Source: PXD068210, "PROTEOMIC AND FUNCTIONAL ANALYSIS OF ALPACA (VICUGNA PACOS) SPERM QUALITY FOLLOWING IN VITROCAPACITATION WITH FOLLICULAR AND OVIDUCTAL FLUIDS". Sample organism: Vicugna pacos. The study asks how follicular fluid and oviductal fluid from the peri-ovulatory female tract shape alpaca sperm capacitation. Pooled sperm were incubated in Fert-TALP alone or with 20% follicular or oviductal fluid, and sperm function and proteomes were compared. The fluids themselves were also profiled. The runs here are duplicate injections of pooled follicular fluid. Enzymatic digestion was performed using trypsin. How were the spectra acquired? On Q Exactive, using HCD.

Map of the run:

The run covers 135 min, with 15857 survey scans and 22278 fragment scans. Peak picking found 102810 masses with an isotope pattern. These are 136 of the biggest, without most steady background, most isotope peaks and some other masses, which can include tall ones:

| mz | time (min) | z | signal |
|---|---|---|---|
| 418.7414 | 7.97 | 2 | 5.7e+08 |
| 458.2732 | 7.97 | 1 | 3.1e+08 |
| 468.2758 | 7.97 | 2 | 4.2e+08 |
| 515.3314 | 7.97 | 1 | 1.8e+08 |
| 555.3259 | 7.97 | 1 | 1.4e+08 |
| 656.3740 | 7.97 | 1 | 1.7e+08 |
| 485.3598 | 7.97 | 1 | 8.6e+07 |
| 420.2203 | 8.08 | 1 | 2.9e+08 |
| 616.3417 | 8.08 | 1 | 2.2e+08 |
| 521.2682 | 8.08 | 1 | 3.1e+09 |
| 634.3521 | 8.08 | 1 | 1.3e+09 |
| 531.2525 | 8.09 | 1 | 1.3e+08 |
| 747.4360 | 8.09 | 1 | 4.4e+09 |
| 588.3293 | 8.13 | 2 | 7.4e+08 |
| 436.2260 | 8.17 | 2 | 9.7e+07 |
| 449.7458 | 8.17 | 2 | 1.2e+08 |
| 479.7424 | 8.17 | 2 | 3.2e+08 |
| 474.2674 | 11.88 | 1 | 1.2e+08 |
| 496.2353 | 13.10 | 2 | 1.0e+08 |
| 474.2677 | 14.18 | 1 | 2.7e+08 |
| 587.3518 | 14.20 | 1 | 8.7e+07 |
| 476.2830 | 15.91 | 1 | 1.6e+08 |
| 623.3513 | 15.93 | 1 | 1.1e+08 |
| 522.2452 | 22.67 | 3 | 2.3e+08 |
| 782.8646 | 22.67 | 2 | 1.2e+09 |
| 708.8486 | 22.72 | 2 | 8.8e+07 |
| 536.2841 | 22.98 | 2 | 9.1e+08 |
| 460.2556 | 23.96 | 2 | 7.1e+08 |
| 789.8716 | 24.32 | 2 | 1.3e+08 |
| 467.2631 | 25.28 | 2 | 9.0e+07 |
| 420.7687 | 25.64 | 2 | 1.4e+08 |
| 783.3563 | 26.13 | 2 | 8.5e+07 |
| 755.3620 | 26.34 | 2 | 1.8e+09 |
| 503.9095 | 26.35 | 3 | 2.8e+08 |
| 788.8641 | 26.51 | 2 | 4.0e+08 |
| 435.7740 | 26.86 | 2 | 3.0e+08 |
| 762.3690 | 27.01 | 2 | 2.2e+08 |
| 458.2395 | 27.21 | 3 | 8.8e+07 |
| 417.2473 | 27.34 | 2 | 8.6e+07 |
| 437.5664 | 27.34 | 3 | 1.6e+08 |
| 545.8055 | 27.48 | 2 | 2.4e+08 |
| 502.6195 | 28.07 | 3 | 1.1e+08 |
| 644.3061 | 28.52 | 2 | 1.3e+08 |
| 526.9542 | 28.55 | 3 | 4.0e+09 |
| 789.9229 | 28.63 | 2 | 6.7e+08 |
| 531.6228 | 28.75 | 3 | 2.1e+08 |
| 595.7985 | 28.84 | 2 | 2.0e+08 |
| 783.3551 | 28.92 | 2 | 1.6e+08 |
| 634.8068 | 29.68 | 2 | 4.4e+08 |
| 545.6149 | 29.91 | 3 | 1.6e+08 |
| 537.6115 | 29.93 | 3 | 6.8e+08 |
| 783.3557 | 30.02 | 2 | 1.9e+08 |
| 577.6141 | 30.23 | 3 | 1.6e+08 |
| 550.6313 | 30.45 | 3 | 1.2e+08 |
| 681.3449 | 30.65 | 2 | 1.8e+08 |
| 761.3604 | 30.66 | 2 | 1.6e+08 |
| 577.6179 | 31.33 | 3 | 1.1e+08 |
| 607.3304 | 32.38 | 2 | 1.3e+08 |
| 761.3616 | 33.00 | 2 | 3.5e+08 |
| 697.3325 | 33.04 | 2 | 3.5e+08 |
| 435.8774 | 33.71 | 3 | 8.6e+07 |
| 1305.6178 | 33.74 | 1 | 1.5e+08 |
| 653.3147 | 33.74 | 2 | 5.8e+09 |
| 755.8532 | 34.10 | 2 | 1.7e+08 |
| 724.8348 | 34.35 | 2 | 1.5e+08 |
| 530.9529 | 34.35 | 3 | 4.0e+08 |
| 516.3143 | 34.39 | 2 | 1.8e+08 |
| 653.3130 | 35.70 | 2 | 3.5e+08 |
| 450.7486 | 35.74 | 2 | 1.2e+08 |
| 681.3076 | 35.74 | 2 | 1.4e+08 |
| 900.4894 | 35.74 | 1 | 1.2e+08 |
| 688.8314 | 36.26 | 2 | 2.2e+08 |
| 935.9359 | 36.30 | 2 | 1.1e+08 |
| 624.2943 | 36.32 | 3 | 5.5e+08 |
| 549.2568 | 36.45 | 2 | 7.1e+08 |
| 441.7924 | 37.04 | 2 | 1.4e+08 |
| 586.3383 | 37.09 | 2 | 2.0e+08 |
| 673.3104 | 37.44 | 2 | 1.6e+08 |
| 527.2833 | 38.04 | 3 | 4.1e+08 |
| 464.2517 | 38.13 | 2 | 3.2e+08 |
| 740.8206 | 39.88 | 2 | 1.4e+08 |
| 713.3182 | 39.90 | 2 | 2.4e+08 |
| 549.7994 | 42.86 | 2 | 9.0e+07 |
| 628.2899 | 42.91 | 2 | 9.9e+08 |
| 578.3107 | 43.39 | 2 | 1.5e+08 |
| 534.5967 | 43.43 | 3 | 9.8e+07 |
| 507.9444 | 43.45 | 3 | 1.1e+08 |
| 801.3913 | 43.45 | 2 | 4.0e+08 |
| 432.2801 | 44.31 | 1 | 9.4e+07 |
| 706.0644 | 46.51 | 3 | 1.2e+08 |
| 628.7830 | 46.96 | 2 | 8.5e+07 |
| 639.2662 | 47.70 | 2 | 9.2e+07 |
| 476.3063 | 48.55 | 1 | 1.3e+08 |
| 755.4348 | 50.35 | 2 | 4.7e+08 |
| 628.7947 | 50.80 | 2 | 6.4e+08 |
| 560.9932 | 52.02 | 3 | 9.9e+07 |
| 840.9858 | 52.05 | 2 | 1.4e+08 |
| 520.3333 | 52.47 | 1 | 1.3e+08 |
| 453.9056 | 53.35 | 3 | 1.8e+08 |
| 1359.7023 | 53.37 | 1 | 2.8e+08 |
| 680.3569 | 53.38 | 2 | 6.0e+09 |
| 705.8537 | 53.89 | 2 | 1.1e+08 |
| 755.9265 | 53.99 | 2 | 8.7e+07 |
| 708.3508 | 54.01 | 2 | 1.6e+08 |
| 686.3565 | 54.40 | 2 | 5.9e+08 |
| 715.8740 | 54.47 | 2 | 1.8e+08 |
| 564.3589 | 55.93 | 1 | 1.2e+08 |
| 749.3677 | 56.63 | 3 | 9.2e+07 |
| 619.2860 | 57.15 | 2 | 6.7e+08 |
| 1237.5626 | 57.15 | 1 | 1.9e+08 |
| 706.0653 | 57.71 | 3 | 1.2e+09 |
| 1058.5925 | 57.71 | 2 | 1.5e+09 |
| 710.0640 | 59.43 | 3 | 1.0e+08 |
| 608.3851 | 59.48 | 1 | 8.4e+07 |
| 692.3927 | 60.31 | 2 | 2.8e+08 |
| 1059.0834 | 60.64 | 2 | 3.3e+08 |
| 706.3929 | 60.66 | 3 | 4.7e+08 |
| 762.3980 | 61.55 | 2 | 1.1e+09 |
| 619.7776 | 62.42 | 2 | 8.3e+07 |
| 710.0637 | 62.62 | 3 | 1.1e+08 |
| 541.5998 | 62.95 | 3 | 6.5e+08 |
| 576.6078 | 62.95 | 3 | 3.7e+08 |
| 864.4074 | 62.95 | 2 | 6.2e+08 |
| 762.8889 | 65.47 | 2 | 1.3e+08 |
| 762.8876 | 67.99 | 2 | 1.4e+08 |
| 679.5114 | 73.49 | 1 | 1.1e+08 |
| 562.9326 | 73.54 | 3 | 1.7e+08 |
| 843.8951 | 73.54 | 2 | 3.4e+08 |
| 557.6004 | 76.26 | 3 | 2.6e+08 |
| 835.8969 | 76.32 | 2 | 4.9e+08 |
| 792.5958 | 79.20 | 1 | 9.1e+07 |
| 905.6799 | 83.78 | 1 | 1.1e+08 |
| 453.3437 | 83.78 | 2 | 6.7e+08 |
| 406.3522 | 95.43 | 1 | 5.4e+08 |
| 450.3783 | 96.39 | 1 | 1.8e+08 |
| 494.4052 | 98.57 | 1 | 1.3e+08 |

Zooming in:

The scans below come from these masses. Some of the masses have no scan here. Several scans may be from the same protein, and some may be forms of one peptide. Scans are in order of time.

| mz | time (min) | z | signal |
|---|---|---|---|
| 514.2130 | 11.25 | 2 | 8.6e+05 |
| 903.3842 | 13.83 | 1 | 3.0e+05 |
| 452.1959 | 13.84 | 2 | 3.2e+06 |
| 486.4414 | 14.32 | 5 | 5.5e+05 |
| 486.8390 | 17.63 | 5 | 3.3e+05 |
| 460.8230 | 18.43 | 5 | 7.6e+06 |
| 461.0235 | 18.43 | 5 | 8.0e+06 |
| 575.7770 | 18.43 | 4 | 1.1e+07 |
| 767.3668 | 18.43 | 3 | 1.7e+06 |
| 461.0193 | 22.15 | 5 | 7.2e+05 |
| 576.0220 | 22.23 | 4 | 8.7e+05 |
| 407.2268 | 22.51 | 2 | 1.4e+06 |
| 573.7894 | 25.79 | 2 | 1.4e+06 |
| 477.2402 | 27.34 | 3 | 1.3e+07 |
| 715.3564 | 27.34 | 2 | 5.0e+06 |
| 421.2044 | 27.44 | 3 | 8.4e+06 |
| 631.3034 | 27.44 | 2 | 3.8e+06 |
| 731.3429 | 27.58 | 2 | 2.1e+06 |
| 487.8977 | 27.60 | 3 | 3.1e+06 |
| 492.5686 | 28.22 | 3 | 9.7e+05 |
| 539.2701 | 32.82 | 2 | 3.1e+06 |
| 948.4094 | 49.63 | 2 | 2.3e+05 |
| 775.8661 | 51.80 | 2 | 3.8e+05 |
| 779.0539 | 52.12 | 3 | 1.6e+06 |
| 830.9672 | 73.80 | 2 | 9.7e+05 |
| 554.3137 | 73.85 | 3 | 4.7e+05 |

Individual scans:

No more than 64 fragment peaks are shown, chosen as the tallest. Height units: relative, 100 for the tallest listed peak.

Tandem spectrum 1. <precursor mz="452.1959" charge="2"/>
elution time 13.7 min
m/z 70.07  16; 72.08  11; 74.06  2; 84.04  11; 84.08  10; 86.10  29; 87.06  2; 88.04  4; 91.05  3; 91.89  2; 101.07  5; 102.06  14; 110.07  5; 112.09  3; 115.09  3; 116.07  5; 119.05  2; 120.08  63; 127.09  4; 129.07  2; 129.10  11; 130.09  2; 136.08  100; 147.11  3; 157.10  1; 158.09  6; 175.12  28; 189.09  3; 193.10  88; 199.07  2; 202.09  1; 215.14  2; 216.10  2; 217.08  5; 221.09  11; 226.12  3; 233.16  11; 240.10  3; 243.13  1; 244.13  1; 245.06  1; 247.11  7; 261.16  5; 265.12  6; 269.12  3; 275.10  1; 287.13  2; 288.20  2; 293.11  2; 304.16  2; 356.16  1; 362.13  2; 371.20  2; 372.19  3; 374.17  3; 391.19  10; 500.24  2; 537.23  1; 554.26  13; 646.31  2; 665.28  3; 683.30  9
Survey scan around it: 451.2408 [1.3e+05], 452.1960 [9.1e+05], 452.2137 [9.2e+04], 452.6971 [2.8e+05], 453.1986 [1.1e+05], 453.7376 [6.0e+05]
Peptide: GYEYSER - high, 98%
Protein: Complement factor H isoform X1 (LOC102543113, A0ABM5C875)
Assigned peaks: 136.08 = immonium Y, 193.10 = a2, 175.12 = y1, 102.06 = immonium E, 554.26 = y4, 84.04 = immonium E-H2O, 221.09 = b2, 391.19 = y3, 683.30 = y5, 158.09 = y1-NH3, 265.12 = int YE-CO, 217.08 = int SE, 112.09 = immonium R-NH3, 189.09 = int SE-CO, 374.17 = y3-NH3, 665.28 = y5-H2O, 287.13 = y2-NH3, 304.16 = y2, 293.11 = int YE, 199.07 = int SE-H2O, 537.23 = y4-NH3, 275.10 = int YE-H2O

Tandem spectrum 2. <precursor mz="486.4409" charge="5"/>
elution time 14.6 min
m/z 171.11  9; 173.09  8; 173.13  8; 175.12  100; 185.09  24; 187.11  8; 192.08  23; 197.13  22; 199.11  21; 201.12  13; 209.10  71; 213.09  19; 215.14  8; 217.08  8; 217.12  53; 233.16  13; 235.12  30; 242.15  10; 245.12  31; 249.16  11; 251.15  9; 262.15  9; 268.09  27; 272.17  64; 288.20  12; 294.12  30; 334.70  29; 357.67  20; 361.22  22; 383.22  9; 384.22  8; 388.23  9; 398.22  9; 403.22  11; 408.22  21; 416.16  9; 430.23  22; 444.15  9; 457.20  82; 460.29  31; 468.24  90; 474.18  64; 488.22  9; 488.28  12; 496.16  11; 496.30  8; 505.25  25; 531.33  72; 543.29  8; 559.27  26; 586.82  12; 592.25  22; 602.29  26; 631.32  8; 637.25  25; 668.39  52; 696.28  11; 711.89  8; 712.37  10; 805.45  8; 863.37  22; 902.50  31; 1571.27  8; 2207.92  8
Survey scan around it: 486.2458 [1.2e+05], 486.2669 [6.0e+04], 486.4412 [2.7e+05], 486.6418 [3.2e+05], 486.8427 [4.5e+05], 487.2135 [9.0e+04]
Peptide: KSVDEAESC(cam)HLAQAPHHAVVSR - high, 99%
Protein: Serotransferrin (LOC102544452, A0ABM5CQ71)
Assigned peaks: 175.12 = y1, 531.33 = y5, 668.39 = y6, 460.29 = y4, 902.50 = y8, 245.12 = y2-NH3, 334.70 = y6²⁺, 559.27 = b5, 361.22 = y3, 430.23 = b4, 199.11 = b2-NH3, 586.82 = y11²⁺, 403.22 = y7²⁺, 262.15 = y2, 805.45 = y7, 711.89 = y13²⁺, 384.22 = int LAQA

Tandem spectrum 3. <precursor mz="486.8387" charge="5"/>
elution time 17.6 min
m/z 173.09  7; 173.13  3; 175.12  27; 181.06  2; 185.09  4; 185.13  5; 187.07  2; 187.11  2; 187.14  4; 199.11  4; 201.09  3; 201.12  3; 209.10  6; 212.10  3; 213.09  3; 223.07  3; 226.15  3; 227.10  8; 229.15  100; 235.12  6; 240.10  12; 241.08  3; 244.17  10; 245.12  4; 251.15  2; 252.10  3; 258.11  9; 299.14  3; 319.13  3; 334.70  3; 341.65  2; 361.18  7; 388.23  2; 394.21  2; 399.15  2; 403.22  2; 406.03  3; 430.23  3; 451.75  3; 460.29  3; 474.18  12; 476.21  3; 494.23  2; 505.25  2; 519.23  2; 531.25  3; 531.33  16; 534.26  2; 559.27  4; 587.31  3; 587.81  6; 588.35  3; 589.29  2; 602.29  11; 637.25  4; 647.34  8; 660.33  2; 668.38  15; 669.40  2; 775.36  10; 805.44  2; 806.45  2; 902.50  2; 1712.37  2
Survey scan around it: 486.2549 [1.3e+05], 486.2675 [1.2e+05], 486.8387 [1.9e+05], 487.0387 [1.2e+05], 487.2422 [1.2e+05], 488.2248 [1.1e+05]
Peptide: KSVDEAESC(cam)HLAQ(deam)APHHAVVSR with an M+1 precursor - fairly high, 90%
Protein: Serotransferrin (LOC102544452, A0ABM5CQ71)
Assigned peaks: 175.12 = y1, 531.33 = y5, 668.38 = y6, 587.81 = y11²⁺ iso1, 199.11 = b2-NH3, 245.12 = y2-NH3, 559.27 = b5, 587.31 = y11²⁺, 451.75 = y8²⁺, 334.70 = y6²⁺, 430.23 = b4, 460.29 = y4, 902.50 = y8, 805.44 = y7, 403.22 = y7²⁺

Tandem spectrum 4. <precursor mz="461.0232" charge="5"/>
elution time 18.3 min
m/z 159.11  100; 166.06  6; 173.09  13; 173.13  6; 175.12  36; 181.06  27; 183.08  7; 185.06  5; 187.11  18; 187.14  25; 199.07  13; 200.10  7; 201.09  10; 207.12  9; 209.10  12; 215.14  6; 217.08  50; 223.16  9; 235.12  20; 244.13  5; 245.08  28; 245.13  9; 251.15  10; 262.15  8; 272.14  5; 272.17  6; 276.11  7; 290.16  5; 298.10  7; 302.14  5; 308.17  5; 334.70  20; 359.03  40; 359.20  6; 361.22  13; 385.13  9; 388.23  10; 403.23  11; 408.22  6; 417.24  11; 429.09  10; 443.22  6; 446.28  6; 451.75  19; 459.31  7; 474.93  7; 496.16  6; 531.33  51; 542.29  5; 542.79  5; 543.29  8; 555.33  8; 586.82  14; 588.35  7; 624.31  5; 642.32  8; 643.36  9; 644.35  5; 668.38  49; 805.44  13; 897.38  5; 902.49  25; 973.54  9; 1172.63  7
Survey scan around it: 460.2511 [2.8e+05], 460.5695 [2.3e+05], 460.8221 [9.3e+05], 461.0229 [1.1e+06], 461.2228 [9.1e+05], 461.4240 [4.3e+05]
Peptide: SVDEAESC(cam)HLAQAPHHAVVSR with an M+1 precursor - high, 99%
Protein: Serotransferrin (LOC102544452, A0ABM5CQ71)
Assigned peaks: 159.11 = a2, 531.33 = y5, 217.08 = int ES, 668.38 = y6, 175.12 = y1, 245.08 = int DE, 902.49 = y8, 334.70 = y6²⁺, 235.12 = int PH, 451.75 = y8²⁺, 187.11 = b2, 586.82 = y11²⁺, 361.22 = y3, 199.07 = int ES-H2O, 173.09 = int EA-CO, 805.44 = y7, 209.10 = int HA, 403.23 = y7²⁺, 201.09 = int EA, 251.15 = int HL, 643.36 = y12²⁺, 207.12 = int PH-CO, 245.13 = y2-NH3, 973.54 = y9, 223.16 = int HL-CO, 385.13 = int SC(cam)H, 262.15 = y2, 543.29 = y10-NH3²⁺ iso1, 183.08 = int EA-H2O, 1172.63 = y11, 298.10 = int C(cam)H, 200.10 = int AQ, 474.93 = y13³⁺, 308.17 = int HAV, 542.79 = y10-NH3²⁺, 302.14 = b3, 542.29 = int PHHAV

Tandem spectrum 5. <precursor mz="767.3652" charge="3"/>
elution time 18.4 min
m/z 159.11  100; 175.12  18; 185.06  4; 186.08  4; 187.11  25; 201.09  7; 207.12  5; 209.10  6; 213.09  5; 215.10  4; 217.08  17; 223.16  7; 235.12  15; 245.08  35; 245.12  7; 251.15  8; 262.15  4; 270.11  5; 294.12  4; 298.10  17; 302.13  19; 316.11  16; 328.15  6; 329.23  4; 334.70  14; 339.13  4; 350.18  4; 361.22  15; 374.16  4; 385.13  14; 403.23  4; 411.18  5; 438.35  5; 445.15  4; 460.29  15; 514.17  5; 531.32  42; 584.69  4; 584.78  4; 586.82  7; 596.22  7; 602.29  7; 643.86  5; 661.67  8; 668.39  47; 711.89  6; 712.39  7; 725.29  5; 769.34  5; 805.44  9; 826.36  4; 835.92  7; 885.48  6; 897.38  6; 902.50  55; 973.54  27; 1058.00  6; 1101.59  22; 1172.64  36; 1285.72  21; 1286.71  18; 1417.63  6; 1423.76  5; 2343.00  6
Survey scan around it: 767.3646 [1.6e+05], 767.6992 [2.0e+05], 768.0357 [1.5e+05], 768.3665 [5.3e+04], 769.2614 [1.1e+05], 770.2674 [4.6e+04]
Relative to scan 2, this peptide measures about 128.09 Da lighter. Shared peaks include that scan's y5, y6, y6²⁺, y7, y7²⁺, y8, y11²⁺ and y13²⁺. Shifted by that mass: scan 2's b4 to 302.13 (b3 here).
Peptide: SVDEAESC(cam)HLAQAPHHAVVSR - high, 99%
Protein: Serotransferrin (LOC102544452, A0ABM5CQ71)
Assigned peaks: 159.11 = a2, 902.50 = y8, 668.39 = y6, 531.32 = y5, 1172.64 = y11, 245.08 = int DE, 973.54 = y9, 187.11 = b2, 1101.59 = y10, 1285.72 = y12, 302.13 = b3, 175.12 = y1, 298.10 = int C(cam)H, 217.08 = int ES, 316.11 = int DEA, 460.29 = y4, 361.22 = y3, 235.12 = int PH, 385.13 = int SC(cam)H, 334.70 = y6²⁺, 805.44 = y7, 251.15 = int HL, 245.12 = y2-NH3, 712.39 = y13²⁺ iso1, 586.82 = y11²⁺, 201.09 = int EA, 223.16 = int HL-CO, 209.10 = int HA, 711.89 = y13²⁺, 514.17 = int ESC(cam)H, 207.12 = int PH-CO, 411.18 = int C(cam)HL, 215.10 = int VD, 445.15 = int DEAE, 403.23 = y7²⁺, 262.15 = y2

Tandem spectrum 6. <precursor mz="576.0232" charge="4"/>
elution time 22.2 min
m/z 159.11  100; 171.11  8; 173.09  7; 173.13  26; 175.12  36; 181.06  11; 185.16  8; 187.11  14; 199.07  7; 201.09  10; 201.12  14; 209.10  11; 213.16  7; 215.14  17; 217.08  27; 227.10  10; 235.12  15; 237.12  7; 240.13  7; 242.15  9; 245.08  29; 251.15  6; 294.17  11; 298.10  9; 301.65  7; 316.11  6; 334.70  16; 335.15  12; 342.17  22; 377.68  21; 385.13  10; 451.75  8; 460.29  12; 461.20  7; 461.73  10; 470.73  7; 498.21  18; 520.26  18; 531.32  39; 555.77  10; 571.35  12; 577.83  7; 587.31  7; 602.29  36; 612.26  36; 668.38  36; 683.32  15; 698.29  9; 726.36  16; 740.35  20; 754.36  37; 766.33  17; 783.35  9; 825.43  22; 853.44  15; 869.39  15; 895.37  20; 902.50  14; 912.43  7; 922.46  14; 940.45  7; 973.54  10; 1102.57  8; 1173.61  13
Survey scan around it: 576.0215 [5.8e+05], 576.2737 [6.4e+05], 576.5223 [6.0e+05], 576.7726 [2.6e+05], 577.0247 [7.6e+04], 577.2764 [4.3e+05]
Against scan 5, this peptide measures about 0.99 Da heavier. The peaks in common include that scan's b2, y1, y4, y5, y6, y6²⁺, y8 and y9. Shifted by that mass, divided by the ion's charge: scan 5's y10 to 1102.57, y11 to 1173.61, y11²⁺ to 587.31.
Peptide: SVDEAESC(cam)HLAQ(deam)APHHAVVSR - fairly high, 90%
Protein: Serotransferrin (LOC102544452, A0ABM5CQ71)
Assigned peaks: 159.11 = a2, 531.32 = y5, 175.12 = y1, 668.38 = y6, 498.21 = int SC(cam)HL, 334.70 = y6²⁺, 902.50 = y8, 187.11 = b2, 1173.61 = y11, 460.29 = y4, 385.13 = int SC(cam)H, 973.54 = y9, 1102.57 = y10, 451.75 = y8²⁺, 587.31 = y11²⁺, 316.11 = int DEA

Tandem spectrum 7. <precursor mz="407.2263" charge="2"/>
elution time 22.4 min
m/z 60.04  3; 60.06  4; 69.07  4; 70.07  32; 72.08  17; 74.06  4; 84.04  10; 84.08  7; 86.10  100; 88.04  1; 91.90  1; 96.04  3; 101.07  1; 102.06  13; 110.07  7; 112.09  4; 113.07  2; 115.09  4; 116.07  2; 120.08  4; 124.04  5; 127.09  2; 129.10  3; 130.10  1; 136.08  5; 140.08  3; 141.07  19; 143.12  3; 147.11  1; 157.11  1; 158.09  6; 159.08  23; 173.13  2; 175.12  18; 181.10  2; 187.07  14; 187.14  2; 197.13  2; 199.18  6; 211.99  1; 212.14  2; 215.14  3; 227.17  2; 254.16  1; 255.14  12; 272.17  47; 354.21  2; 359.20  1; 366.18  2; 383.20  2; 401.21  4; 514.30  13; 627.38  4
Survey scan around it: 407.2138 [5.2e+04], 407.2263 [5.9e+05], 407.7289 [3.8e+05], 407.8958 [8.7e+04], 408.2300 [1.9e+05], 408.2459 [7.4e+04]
Peptide: GEILEPR - high, 99%
Protein: Complement factor H isoform X1 (LOC102543113, A0ABM5C875)
Assigned peaks: 86.10 = immonium L/I, 272.17 = y2, 70.07 = immonium P, 159.08 = a2, 175.12 = y1, 187.07 = b2, 102.06 = immonium E, 514.30 = y4, 255.14 = y2-NH3, 84.04 = immonium E-H2O, 158.09 = y1-NH3, 199.18 = int IL-CO, 401.21 = y3, 112.09 = immonium R-NH3, 627.38 = y5, 383.20 = y3-H2O, 227.17 = int IL, 254.16 = y2-H2O, 157.11 = y1-H2O

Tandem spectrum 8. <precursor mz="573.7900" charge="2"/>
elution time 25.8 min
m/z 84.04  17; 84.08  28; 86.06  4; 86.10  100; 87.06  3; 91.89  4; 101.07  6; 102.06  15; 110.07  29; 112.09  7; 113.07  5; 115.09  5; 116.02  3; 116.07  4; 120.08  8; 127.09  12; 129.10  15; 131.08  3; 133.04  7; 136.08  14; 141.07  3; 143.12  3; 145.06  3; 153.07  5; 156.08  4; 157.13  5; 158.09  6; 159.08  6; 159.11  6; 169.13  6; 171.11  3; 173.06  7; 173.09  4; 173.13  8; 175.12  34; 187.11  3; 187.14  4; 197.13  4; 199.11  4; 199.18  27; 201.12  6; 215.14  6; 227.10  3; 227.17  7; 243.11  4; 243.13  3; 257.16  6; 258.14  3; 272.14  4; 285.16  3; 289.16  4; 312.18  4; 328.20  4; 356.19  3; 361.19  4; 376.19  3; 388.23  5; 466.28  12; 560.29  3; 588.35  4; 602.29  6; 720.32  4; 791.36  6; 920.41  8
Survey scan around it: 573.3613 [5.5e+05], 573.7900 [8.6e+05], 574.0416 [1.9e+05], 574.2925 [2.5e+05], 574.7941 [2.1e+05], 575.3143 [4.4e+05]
Peptide: LLEAC(cam)TFHR - high, 99%
Protein: Serotransferrin (LOC102544452, A0ABM5CQ71)
Assigned peaks: 86.10 = immonium L/I, 175.12 = y1, 110.07 = immonium H, 199.18 = a2, 84.04 = immonium E-H2O, 102.06 = immonium E, 920.41 = y7, 120.08 = immonium F, 133.04 = immonium C(cam), 227.17 = b2, 112.09 = immonium R-NH3, 791.36 = y6, 158.09 = y1-NH3, 215.14 = int LE-CO, 720.32 = y5, 272.14 = y4-NH3²⁺, 312.18 = y2, 243.13 = int LE, 560.29 = y4

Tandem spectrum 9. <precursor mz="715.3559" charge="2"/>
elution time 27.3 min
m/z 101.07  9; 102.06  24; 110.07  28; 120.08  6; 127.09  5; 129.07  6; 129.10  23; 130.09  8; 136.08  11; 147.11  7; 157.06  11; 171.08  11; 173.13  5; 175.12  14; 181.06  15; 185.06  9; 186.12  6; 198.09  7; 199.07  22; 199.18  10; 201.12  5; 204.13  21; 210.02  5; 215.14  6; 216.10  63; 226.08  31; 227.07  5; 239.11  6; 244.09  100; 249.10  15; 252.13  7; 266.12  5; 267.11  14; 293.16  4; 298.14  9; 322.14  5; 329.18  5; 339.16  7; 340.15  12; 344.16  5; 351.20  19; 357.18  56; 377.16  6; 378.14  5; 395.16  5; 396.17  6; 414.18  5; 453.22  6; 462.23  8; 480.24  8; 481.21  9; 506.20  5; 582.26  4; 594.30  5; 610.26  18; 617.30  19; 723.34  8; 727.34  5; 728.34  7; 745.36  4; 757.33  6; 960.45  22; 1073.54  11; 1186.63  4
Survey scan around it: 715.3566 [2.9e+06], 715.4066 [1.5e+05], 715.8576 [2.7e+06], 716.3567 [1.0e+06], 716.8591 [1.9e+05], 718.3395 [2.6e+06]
Peptide: NELLSQQHEFGK - high, 99%
Protein: Serotransferrin (LOC102544452, A0ABM5CQ71)
Assigned peaks: 244.09 = b2, 216.10 = a2, 357.18 = b3, 226.08 = b2-H2O, 110.07 = immonium H, 102.06 = immonium E, 129.10 = y1-H2O, 960.45 = y8, 204.13 = y2, 617.30 = y5, 351.20 = y3, 249.10 = int HE-H2O, 267.11 = int HE, 340.15 = b3-NH3, 1073.54 = y9, 481.21 = int SQQH, 101.07 = immonium Q, 480.24 = y4, 462.23 = y4-H2O, 130.09 = y1-NH3, 147.11 = y1, 339.16 = b3-H2O, 728.34 = y6-NH3, 377.16 = int QHE-H2O, 396.17 = int HEF-H2O, 239.11 = int HE-CO, 120.08 = immonium F, 186.12 = y2-H2O, 266.12 = int QH, 227.07 = b2-NH3, 329.18 = a3, 344.16 = int SQQ, 395.16 = int QHE, 414.18 = int HEF, 201.12 = int LS, 173.13 = int LS-CO, 727.34 = y6-H2O, 745.36 = y6

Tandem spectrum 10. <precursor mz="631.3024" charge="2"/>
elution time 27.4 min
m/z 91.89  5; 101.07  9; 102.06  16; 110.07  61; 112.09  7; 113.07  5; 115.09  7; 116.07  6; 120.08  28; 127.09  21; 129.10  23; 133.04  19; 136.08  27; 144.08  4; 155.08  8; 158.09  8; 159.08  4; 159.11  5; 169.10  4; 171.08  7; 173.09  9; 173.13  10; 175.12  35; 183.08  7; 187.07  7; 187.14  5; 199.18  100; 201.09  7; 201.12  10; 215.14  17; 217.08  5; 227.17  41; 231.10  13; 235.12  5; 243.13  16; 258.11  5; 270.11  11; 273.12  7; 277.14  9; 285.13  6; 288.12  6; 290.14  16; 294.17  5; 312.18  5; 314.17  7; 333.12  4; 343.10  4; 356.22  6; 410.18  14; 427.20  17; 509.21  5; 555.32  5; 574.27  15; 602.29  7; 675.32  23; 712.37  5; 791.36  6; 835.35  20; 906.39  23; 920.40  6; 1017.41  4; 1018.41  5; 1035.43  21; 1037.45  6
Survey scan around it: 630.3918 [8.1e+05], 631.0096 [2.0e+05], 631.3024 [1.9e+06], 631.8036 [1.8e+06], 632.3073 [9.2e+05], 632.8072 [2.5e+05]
Relative to scan 8, the neutral mass is about 115.02 Da heavier. The peaks in common include scan 8's b2. Moved by the same mass: scan 8's y1 to 290.14 (y2 here), y2 to 427.20 (y3 here), y4 to 675.32 (y5 here), y5 to 835.35 (y6 here), y6 to 906.39 (y7 here).
Peptide: LLEAC(cam)TFHRD - high, 99%
Protein: Serotransferrin (LOC102544452, A0ABM5CQ71)
Assigned peaks: 199.18 = a2, 110.07 = immonium H, 227.17 = b2, 120.08 = immonium F, 675.32 = y5, 906.39 = y7, 1035.43 = y8, 835.35 = y6, 133.04 = immonium C(cam), 427.20 = y3, 215.14 = int LE-CO, 102.06 = immonium E, 243.13 = int LE, 290.14 = y2, 574.27 = y4, 410.18 = y3-NH3, 173.09 = int EA-CO, 201.09 = int EA, 112.09 = immonium R-NH3, 183.08 = int EA-H2O, 273.12 = y2-NH3, 314.17 = int LEA, 356.22 = b3, 285.13 = int FH, 509.21 = y8-H2O²⁺, 1018.41 = y8-NH3, 294.17 = int HR, 1017.41 = y8-H2O, 333.12 = int AC(cam)T

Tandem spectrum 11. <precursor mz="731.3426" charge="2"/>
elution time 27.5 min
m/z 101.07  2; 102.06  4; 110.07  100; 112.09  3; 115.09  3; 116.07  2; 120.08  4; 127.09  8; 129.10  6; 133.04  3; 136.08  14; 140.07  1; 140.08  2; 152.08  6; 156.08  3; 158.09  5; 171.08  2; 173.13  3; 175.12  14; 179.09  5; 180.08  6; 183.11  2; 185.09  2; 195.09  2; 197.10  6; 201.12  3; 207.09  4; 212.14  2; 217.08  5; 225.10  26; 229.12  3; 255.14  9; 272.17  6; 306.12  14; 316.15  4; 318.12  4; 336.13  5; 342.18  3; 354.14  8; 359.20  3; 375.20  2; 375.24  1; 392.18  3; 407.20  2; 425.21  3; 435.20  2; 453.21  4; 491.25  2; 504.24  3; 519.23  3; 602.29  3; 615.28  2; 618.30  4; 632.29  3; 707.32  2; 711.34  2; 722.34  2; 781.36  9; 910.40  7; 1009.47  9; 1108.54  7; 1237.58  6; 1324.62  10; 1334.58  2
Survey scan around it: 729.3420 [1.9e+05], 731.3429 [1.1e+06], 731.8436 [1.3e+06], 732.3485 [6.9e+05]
Peptide: HSEVVEYVC(cam)SPR - high, 99%
Protein: Complement factor H isoform X1 (LOC102543113, A0ABM5C875)
Assigned peaks: 110.07 = immonium H, 225.10 = b2, 136.08 = immonium Y, 175.12 = y1, 1324.62 = y11, 255.14 = y2-NH3, 1009.47 = y8, 781.36 = y6, 354.14 = b3, 910.40 = y7, 1108.54 = y9, 1237.58 = y10, 272.17 = y2, 197.10 = a2, 217.08 = int SE, 336.13 = b3-H2O, 158.09 = y1-NH3, 453.21 = b4, 207.09 = b2-H2O, 102.06 = immonium E, 316.15 = int SEV, 618.30 = y5, 519.23 = y4, 229.12 = int EV, 201.12 = int EV-CO, 133.04 = immonium C(cam), 342.18 = y3-NH3, 359.20 = y3, 112.09 = immonium R-NH3, 392.18 = int VEY, 425.21 = a4, 491.25 = int VVEY, 185.09 = int SP, 722.34 = precursor-H2O²⁺, 435.20 = b4-H2O

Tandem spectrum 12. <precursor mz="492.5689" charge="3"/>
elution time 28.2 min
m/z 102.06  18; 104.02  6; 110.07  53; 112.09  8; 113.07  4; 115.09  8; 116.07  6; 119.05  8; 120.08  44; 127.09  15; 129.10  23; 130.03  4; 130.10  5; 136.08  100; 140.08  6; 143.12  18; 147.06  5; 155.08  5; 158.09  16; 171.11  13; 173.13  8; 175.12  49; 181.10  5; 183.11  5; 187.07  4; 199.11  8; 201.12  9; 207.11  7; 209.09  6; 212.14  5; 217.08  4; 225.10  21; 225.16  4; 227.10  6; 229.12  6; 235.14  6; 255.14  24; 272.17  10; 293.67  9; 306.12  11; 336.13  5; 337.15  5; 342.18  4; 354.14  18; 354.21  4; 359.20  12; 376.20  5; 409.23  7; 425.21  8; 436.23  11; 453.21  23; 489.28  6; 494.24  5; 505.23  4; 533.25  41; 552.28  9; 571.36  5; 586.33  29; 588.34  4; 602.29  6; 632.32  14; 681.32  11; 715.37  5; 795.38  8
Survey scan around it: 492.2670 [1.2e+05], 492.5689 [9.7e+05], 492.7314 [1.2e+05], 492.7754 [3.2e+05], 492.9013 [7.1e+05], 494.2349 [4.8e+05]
Relative to scan 11, the neutral mass is about 14.01 Da heavier. The peaks in common include scan 11's b2, b3, b4, y1, y2 and y3. Shifted by that mass: scan 11's y4 to 533.25, y5 to 632.32, y6 to 795.38.
Peptide: HSEVVEYVC(pam)SPR - fairly high, 90%
Protein: Complement factor H isoform X1 (LOC102543113, A0ABM5C875)
Assigned peaks: 136.08 = immonium Y, 110.07 = immonium H, 175.12 = y1, 533.25 = y4, 255.14 = y2-NH3, 453.21 = b4, 225.10 = b2, 354.14 = b3, 102.06 = immonium E, 158.09 = y1-NH3, 632.32 = y5, 359.20 = y3, 681.32 = b6, 272.17 = y2, 201.12 = int EV-CO, 552.28 = b5, 795.38 = y6, 112.09 = immonium R-NH3, 425.21 = a4, 229.12 = int EV, 336.13 = b3-H2O, 217.08 = int SE, 342.18 = y3-NH3

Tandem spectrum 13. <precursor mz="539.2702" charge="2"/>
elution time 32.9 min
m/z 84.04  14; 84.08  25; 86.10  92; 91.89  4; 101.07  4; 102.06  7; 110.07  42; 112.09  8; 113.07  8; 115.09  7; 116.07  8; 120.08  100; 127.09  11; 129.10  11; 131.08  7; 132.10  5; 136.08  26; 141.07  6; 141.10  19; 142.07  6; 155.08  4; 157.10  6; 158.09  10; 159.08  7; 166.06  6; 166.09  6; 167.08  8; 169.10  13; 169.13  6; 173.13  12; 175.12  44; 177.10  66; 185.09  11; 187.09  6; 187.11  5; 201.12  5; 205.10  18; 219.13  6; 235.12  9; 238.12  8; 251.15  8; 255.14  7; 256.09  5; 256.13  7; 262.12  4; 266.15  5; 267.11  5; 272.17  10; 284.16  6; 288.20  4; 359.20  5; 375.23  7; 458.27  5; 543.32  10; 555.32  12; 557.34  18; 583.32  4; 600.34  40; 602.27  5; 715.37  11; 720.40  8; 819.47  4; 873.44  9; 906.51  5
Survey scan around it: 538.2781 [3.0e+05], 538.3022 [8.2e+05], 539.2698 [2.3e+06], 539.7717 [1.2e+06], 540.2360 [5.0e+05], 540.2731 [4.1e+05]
Peptide: GFGTDGPASIR - high, 99%
Protein: Complement factor H isoform X1 (LOC102543113, A0ABM5C875)
Assigned peaks: 120.08 = immonium F, 86.10 = immonium L/I, 177.10 = a2, 175.12 = y1, 600.34 = y6, 141.10 = int PA-CO, 205.10 = b2, 169.10 = int PA, 173.13 = int SI-CO, 127.09 = int GP-CO, 715.37 = y7, 543.32 = y5, 158.09 = y1-NH3, 873.44 = y9, 238.12 = int PAS-H2O, 112.09 = immonium R-NH3, 375.23 = y3, 131.08 = int GT-CO, 159.08 = int GT, 256.13 = int PAS, 141.07 = int GT-H2O, 201.12 = int SI, 155.08 = int GP, 288.20 = y2, 262.12 = b3, 583.32 = y6-NH3

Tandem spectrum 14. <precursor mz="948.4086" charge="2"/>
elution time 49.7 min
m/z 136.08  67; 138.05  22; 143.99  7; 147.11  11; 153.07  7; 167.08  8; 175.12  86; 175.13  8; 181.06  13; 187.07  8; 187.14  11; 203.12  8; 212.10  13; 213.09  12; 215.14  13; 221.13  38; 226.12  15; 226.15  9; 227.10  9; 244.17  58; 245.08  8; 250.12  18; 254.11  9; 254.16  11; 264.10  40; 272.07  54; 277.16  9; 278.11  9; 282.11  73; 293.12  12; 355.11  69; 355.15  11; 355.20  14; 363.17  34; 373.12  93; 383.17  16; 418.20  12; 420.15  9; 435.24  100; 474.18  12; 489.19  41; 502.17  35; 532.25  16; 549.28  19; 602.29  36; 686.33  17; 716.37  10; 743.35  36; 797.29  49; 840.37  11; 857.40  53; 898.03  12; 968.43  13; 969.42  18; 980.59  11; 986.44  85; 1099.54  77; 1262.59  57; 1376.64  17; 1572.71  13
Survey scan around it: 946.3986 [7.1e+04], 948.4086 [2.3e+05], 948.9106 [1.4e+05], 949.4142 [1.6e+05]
Peptide: (pyro)-QC(cam)TFNYLENGHNPYR - high, 99%
Protein: Complement factor H isoform X1 (LOC102543113, A0ABM5C875)
Assigned peaks: 435.24 = y3, 373.12 = b3, 175.12 = y1, 986.44 = y8, 1099.54 = y9, 355.11 = b3-H2O, 136.08 = immonium Y, 1262.59 = y10, 272.07 = b2, 857.40 = y7, 797.29 = b6, 743.35 = y6, 502.17 = b4-H2O, 363.17 = int TFN, 549.28 = y4, 969.42 = y8-NH3, 1376.64 = y11, 686.33 = y5, 532.25 = y4-NH3, 212.10 = int NP, 968.43 = y8-H2O, 418.20 = y3-NH3, 840.37 = y7-NH3

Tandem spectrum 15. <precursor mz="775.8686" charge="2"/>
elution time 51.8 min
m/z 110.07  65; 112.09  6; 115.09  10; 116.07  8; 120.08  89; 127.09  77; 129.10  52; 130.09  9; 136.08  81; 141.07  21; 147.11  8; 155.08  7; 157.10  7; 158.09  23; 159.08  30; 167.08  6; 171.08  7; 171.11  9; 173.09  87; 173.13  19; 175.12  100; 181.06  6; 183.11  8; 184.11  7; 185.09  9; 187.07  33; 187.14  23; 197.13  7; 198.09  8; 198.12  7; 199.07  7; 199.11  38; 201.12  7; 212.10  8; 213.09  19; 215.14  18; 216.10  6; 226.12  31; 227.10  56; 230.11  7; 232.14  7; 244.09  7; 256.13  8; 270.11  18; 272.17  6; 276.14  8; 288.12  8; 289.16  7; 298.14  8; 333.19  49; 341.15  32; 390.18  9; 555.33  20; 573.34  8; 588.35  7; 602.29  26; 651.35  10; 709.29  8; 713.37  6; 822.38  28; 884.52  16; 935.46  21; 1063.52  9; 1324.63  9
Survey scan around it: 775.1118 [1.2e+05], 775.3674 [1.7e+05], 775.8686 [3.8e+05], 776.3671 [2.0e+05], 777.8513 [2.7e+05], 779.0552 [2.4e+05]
Peptide: PENFQLLC(cam)TDGTR - high, 99%
Protein: Serotransferrin (LOC102544452, A0ABM5CQ71)
Assigned peaks: 175.12 = y1, 120.08 = immonium F, 227.10 = b2, 333.19 = y3, 199.11 = a2, 341.15 = b3, 822.38 = y7, 158.09 = y1-NH3, 935.46 = y8, 1324.63 = y11, 390.18 = int NFQ, 1063.52 = y9, 709.29 = y6, 112.09 = immonium R-NH3

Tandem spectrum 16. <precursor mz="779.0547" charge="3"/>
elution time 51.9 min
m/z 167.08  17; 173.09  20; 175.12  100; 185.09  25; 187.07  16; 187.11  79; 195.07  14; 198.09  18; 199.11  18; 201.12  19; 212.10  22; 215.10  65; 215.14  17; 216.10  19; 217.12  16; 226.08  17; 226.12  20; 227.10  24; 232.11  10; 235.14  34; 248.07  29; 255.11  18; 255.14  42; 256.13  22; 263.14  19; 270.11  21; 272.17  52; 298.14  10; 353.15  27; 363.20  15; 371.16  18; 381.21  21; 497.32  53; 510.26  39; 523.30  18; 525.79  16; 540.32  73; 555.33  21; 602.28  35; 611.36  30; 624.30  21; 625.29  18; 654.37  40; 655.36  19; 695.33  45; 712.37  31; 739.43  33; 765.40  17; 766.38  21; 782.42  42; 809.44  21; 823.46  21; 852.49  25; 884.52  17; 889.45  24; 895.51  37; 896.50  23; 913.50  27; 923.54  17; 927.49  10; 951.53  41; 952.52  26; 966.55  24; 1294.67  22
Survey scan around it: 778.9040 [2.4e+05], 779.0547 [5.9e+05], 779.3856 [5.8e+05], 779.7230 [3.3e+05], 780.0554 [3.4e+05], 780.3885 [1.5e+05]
Peptide: no reliable match

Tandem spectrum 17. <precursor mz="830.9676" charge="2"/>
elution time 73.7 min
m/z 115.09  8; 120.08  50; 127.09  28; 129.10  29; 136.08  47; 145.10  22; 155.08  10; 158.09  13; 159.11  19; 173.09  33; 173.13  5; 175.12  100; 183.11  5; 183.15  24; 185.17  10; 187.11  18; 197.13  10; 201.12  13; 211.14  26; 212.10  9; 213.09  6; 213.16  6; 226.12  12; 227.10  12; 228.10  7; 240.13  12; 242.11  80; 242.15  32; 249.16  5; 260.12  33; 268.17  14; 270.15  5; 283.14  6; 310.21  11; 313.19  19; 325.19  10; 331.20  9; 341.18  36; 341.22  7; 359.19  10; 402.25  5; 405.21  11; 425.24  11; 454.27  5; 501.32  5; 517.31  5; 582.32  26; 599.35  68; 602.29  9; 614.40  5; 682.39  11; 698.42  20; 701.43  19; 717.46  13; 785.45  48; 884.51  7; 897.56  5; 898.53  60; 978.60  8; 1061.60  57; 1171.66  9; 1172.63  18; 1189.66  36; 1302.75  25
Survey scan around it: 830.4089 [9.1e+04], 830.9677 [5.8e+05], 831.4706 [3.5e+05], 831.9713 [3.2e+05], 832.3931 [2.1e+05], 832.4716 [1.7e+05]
Peptide: TASVLQYLSVPLVDR - high, 99%
Protein: Coagulation factor IX (F9, A0A6I9IRX3)
Assigned peaks: 175.12 = y1, 242.11 = b3-H2O, 599.35 = y5, 898.53 = y8, 1061.60 = y9, 785.45 = y7, 136.08 = immonium Y, 1189.66 = y10, 341.18 = b4-H2O, 173.09 = b2, 260.12 = b3, 242.15 = int LQ, 211.14 = int PL, 582.32 = b6-H2O, 1302.75 = y11, 183.15 = int PL-CO, 145.10 = a2, 698.42 = y6, 159.11 = int SV-CO, 187.11 = int SV, 1172.63 = y10-NH3, 158.09 = y1-NH3, 201.12 = int LS, 405.21 = int LQY, 310.21 = int VPL, 425.24 = int PLVD, 197.13 = int VP, 185.17 = int VL-CO, 155.08 = b2-H2O, 359.19 = b4, 331.20 = a4, 341.22 = int VLQ, 213.16 = int VL, 454.27 = b5-H2O, 173.13 = int LS-CO, 183.11 = int LS-H2O

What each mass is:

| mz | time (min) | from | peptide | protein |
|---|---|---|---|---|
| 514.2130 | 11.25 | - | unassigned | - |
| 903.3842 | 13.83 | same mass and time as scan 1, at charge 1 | GYEYSER | Complement factor H isoform X1 (A0ABM5C875) |
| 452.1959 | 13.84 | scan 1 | GYEYSER | Complement factor H isoform X1 (A0ABM5C875) |
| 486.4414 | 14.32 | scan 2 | KSVDEAESC(cam)HLAQAPHHAVVSR | Serotransferrin (A0ABM5CQ71) |
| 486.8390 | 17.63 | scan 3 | KSVDEAESC(cam)HLAQ(deam)APHHAVVSR with an M+1 precursor | Serotransferrin (A0ABM5CQ71) |
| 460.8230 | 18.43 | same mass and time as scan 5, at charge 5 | SVDEAESC(cam)HLAQAPHHAVVSR | Serotransferrin (A0ABM5CQ71) |
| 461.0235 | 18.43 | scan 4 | SVDEAESC(cam)HLAQAPHHAVVSR with an M+1 precursor | Serotransferrin (A0ABM5CQ71) |
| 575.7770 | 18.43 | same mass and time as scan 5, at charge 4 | SVDEAESC(cam)HLAQAPHHAVVSR | Serotransferrin (A0ABM5CQ71) |
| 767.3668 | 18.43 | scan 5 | SVDEAESC(cam)HLAQAPHHAVVSR | Serotransferrin (A0ABM5CQ71) |
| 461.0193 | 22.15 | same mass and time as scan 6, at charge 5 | SVDEAESC(cam)HLAQ(deam)APHHAVVSR | Serotransferrin (A0ABM5CQ71) |
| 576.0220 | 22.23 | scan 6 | SVDEAESC(cam)HLAQ(deam)APHHAVVSR | Serotransferrin (A0ABM5CQ71) |
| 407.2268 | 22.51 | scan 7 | GEILEPR | Complement factor H isoform X1 (A0ABM5C875) |
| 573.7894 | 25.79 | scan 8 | LLEAC(cam)TFHR | Serotransferrin (A0ABM5CQ71) |
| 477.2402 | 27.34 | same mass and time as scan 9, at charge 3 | NELLSQQHEFGK | Serotransferrin (A0ABM5CQ71) |
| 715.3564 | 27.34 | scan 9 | NELLSQQHEFGK | Serotransferrin (A0ABM5CQ71) |
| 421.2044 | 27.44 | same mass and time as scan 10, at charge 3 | LLEAC(cam)TFHRD | Serotransferrin (A0ABM5CQ71) |
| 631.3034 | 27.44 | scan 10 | LLEAC(cam)TFHRD | Serotransferrin (A0ABM5CQ71) |
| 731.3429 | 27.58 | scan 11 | HSEVVEYVC(cam)SPR | Complement factor H isoform X1 (A0ABM5C875) |
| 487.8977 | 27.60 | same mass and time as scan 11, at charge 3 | HSEVVEYVC(cam)SPR | Complement factor H isoform X1 (A0ABM5C875) |
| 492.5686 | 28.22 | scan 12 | HSEVVEYVC(pam)SPR | Complement factor H isoform X1 (A0ABM5C875) |
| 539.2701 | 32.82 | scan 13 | GFGTDGPASIR | Complement factor H isoform X1 (A0ABM5C875) |
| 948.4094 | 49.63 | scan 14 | (pyro)-QC(cam)TFNYLENGHNPYR | Complement factor H isoform X1 (A0ABM5C875) |
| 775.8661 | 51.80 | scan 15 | PENFQLLC(cam)TDGTR | Serotransferrin (A0ABM5CQ71) |
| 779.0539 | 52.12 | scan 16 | unassigned | - |
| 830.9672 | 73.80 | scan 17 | TASVLQYLSVPLVDR | Coagulation factor IX (A0A6I9IRX3) |
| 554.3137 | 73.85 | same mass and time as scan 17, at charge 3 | TASVLQYLSVPLVDR | Coagulation factor IX (A0A6I9IRX3) |

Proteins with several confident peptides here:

- Scans 1, 7, 11, 12, 13 and 14: 5 peptides of Complement factor H isoform X1 (LOC102543113, A0ABM5C875). These scans cover residues 239-245, 385-399, 650-661, 891-897 and 971-981 of its 1237 residues.
- Scans 2, 3, 4, 5, 6, 8, 9, 10 and 15: 6 peptides of Serotransferrin (LOC102544452, A0ABM5CQ71). These scans cover residues 584-618, 627-638 and 698-707 of its 707 residues.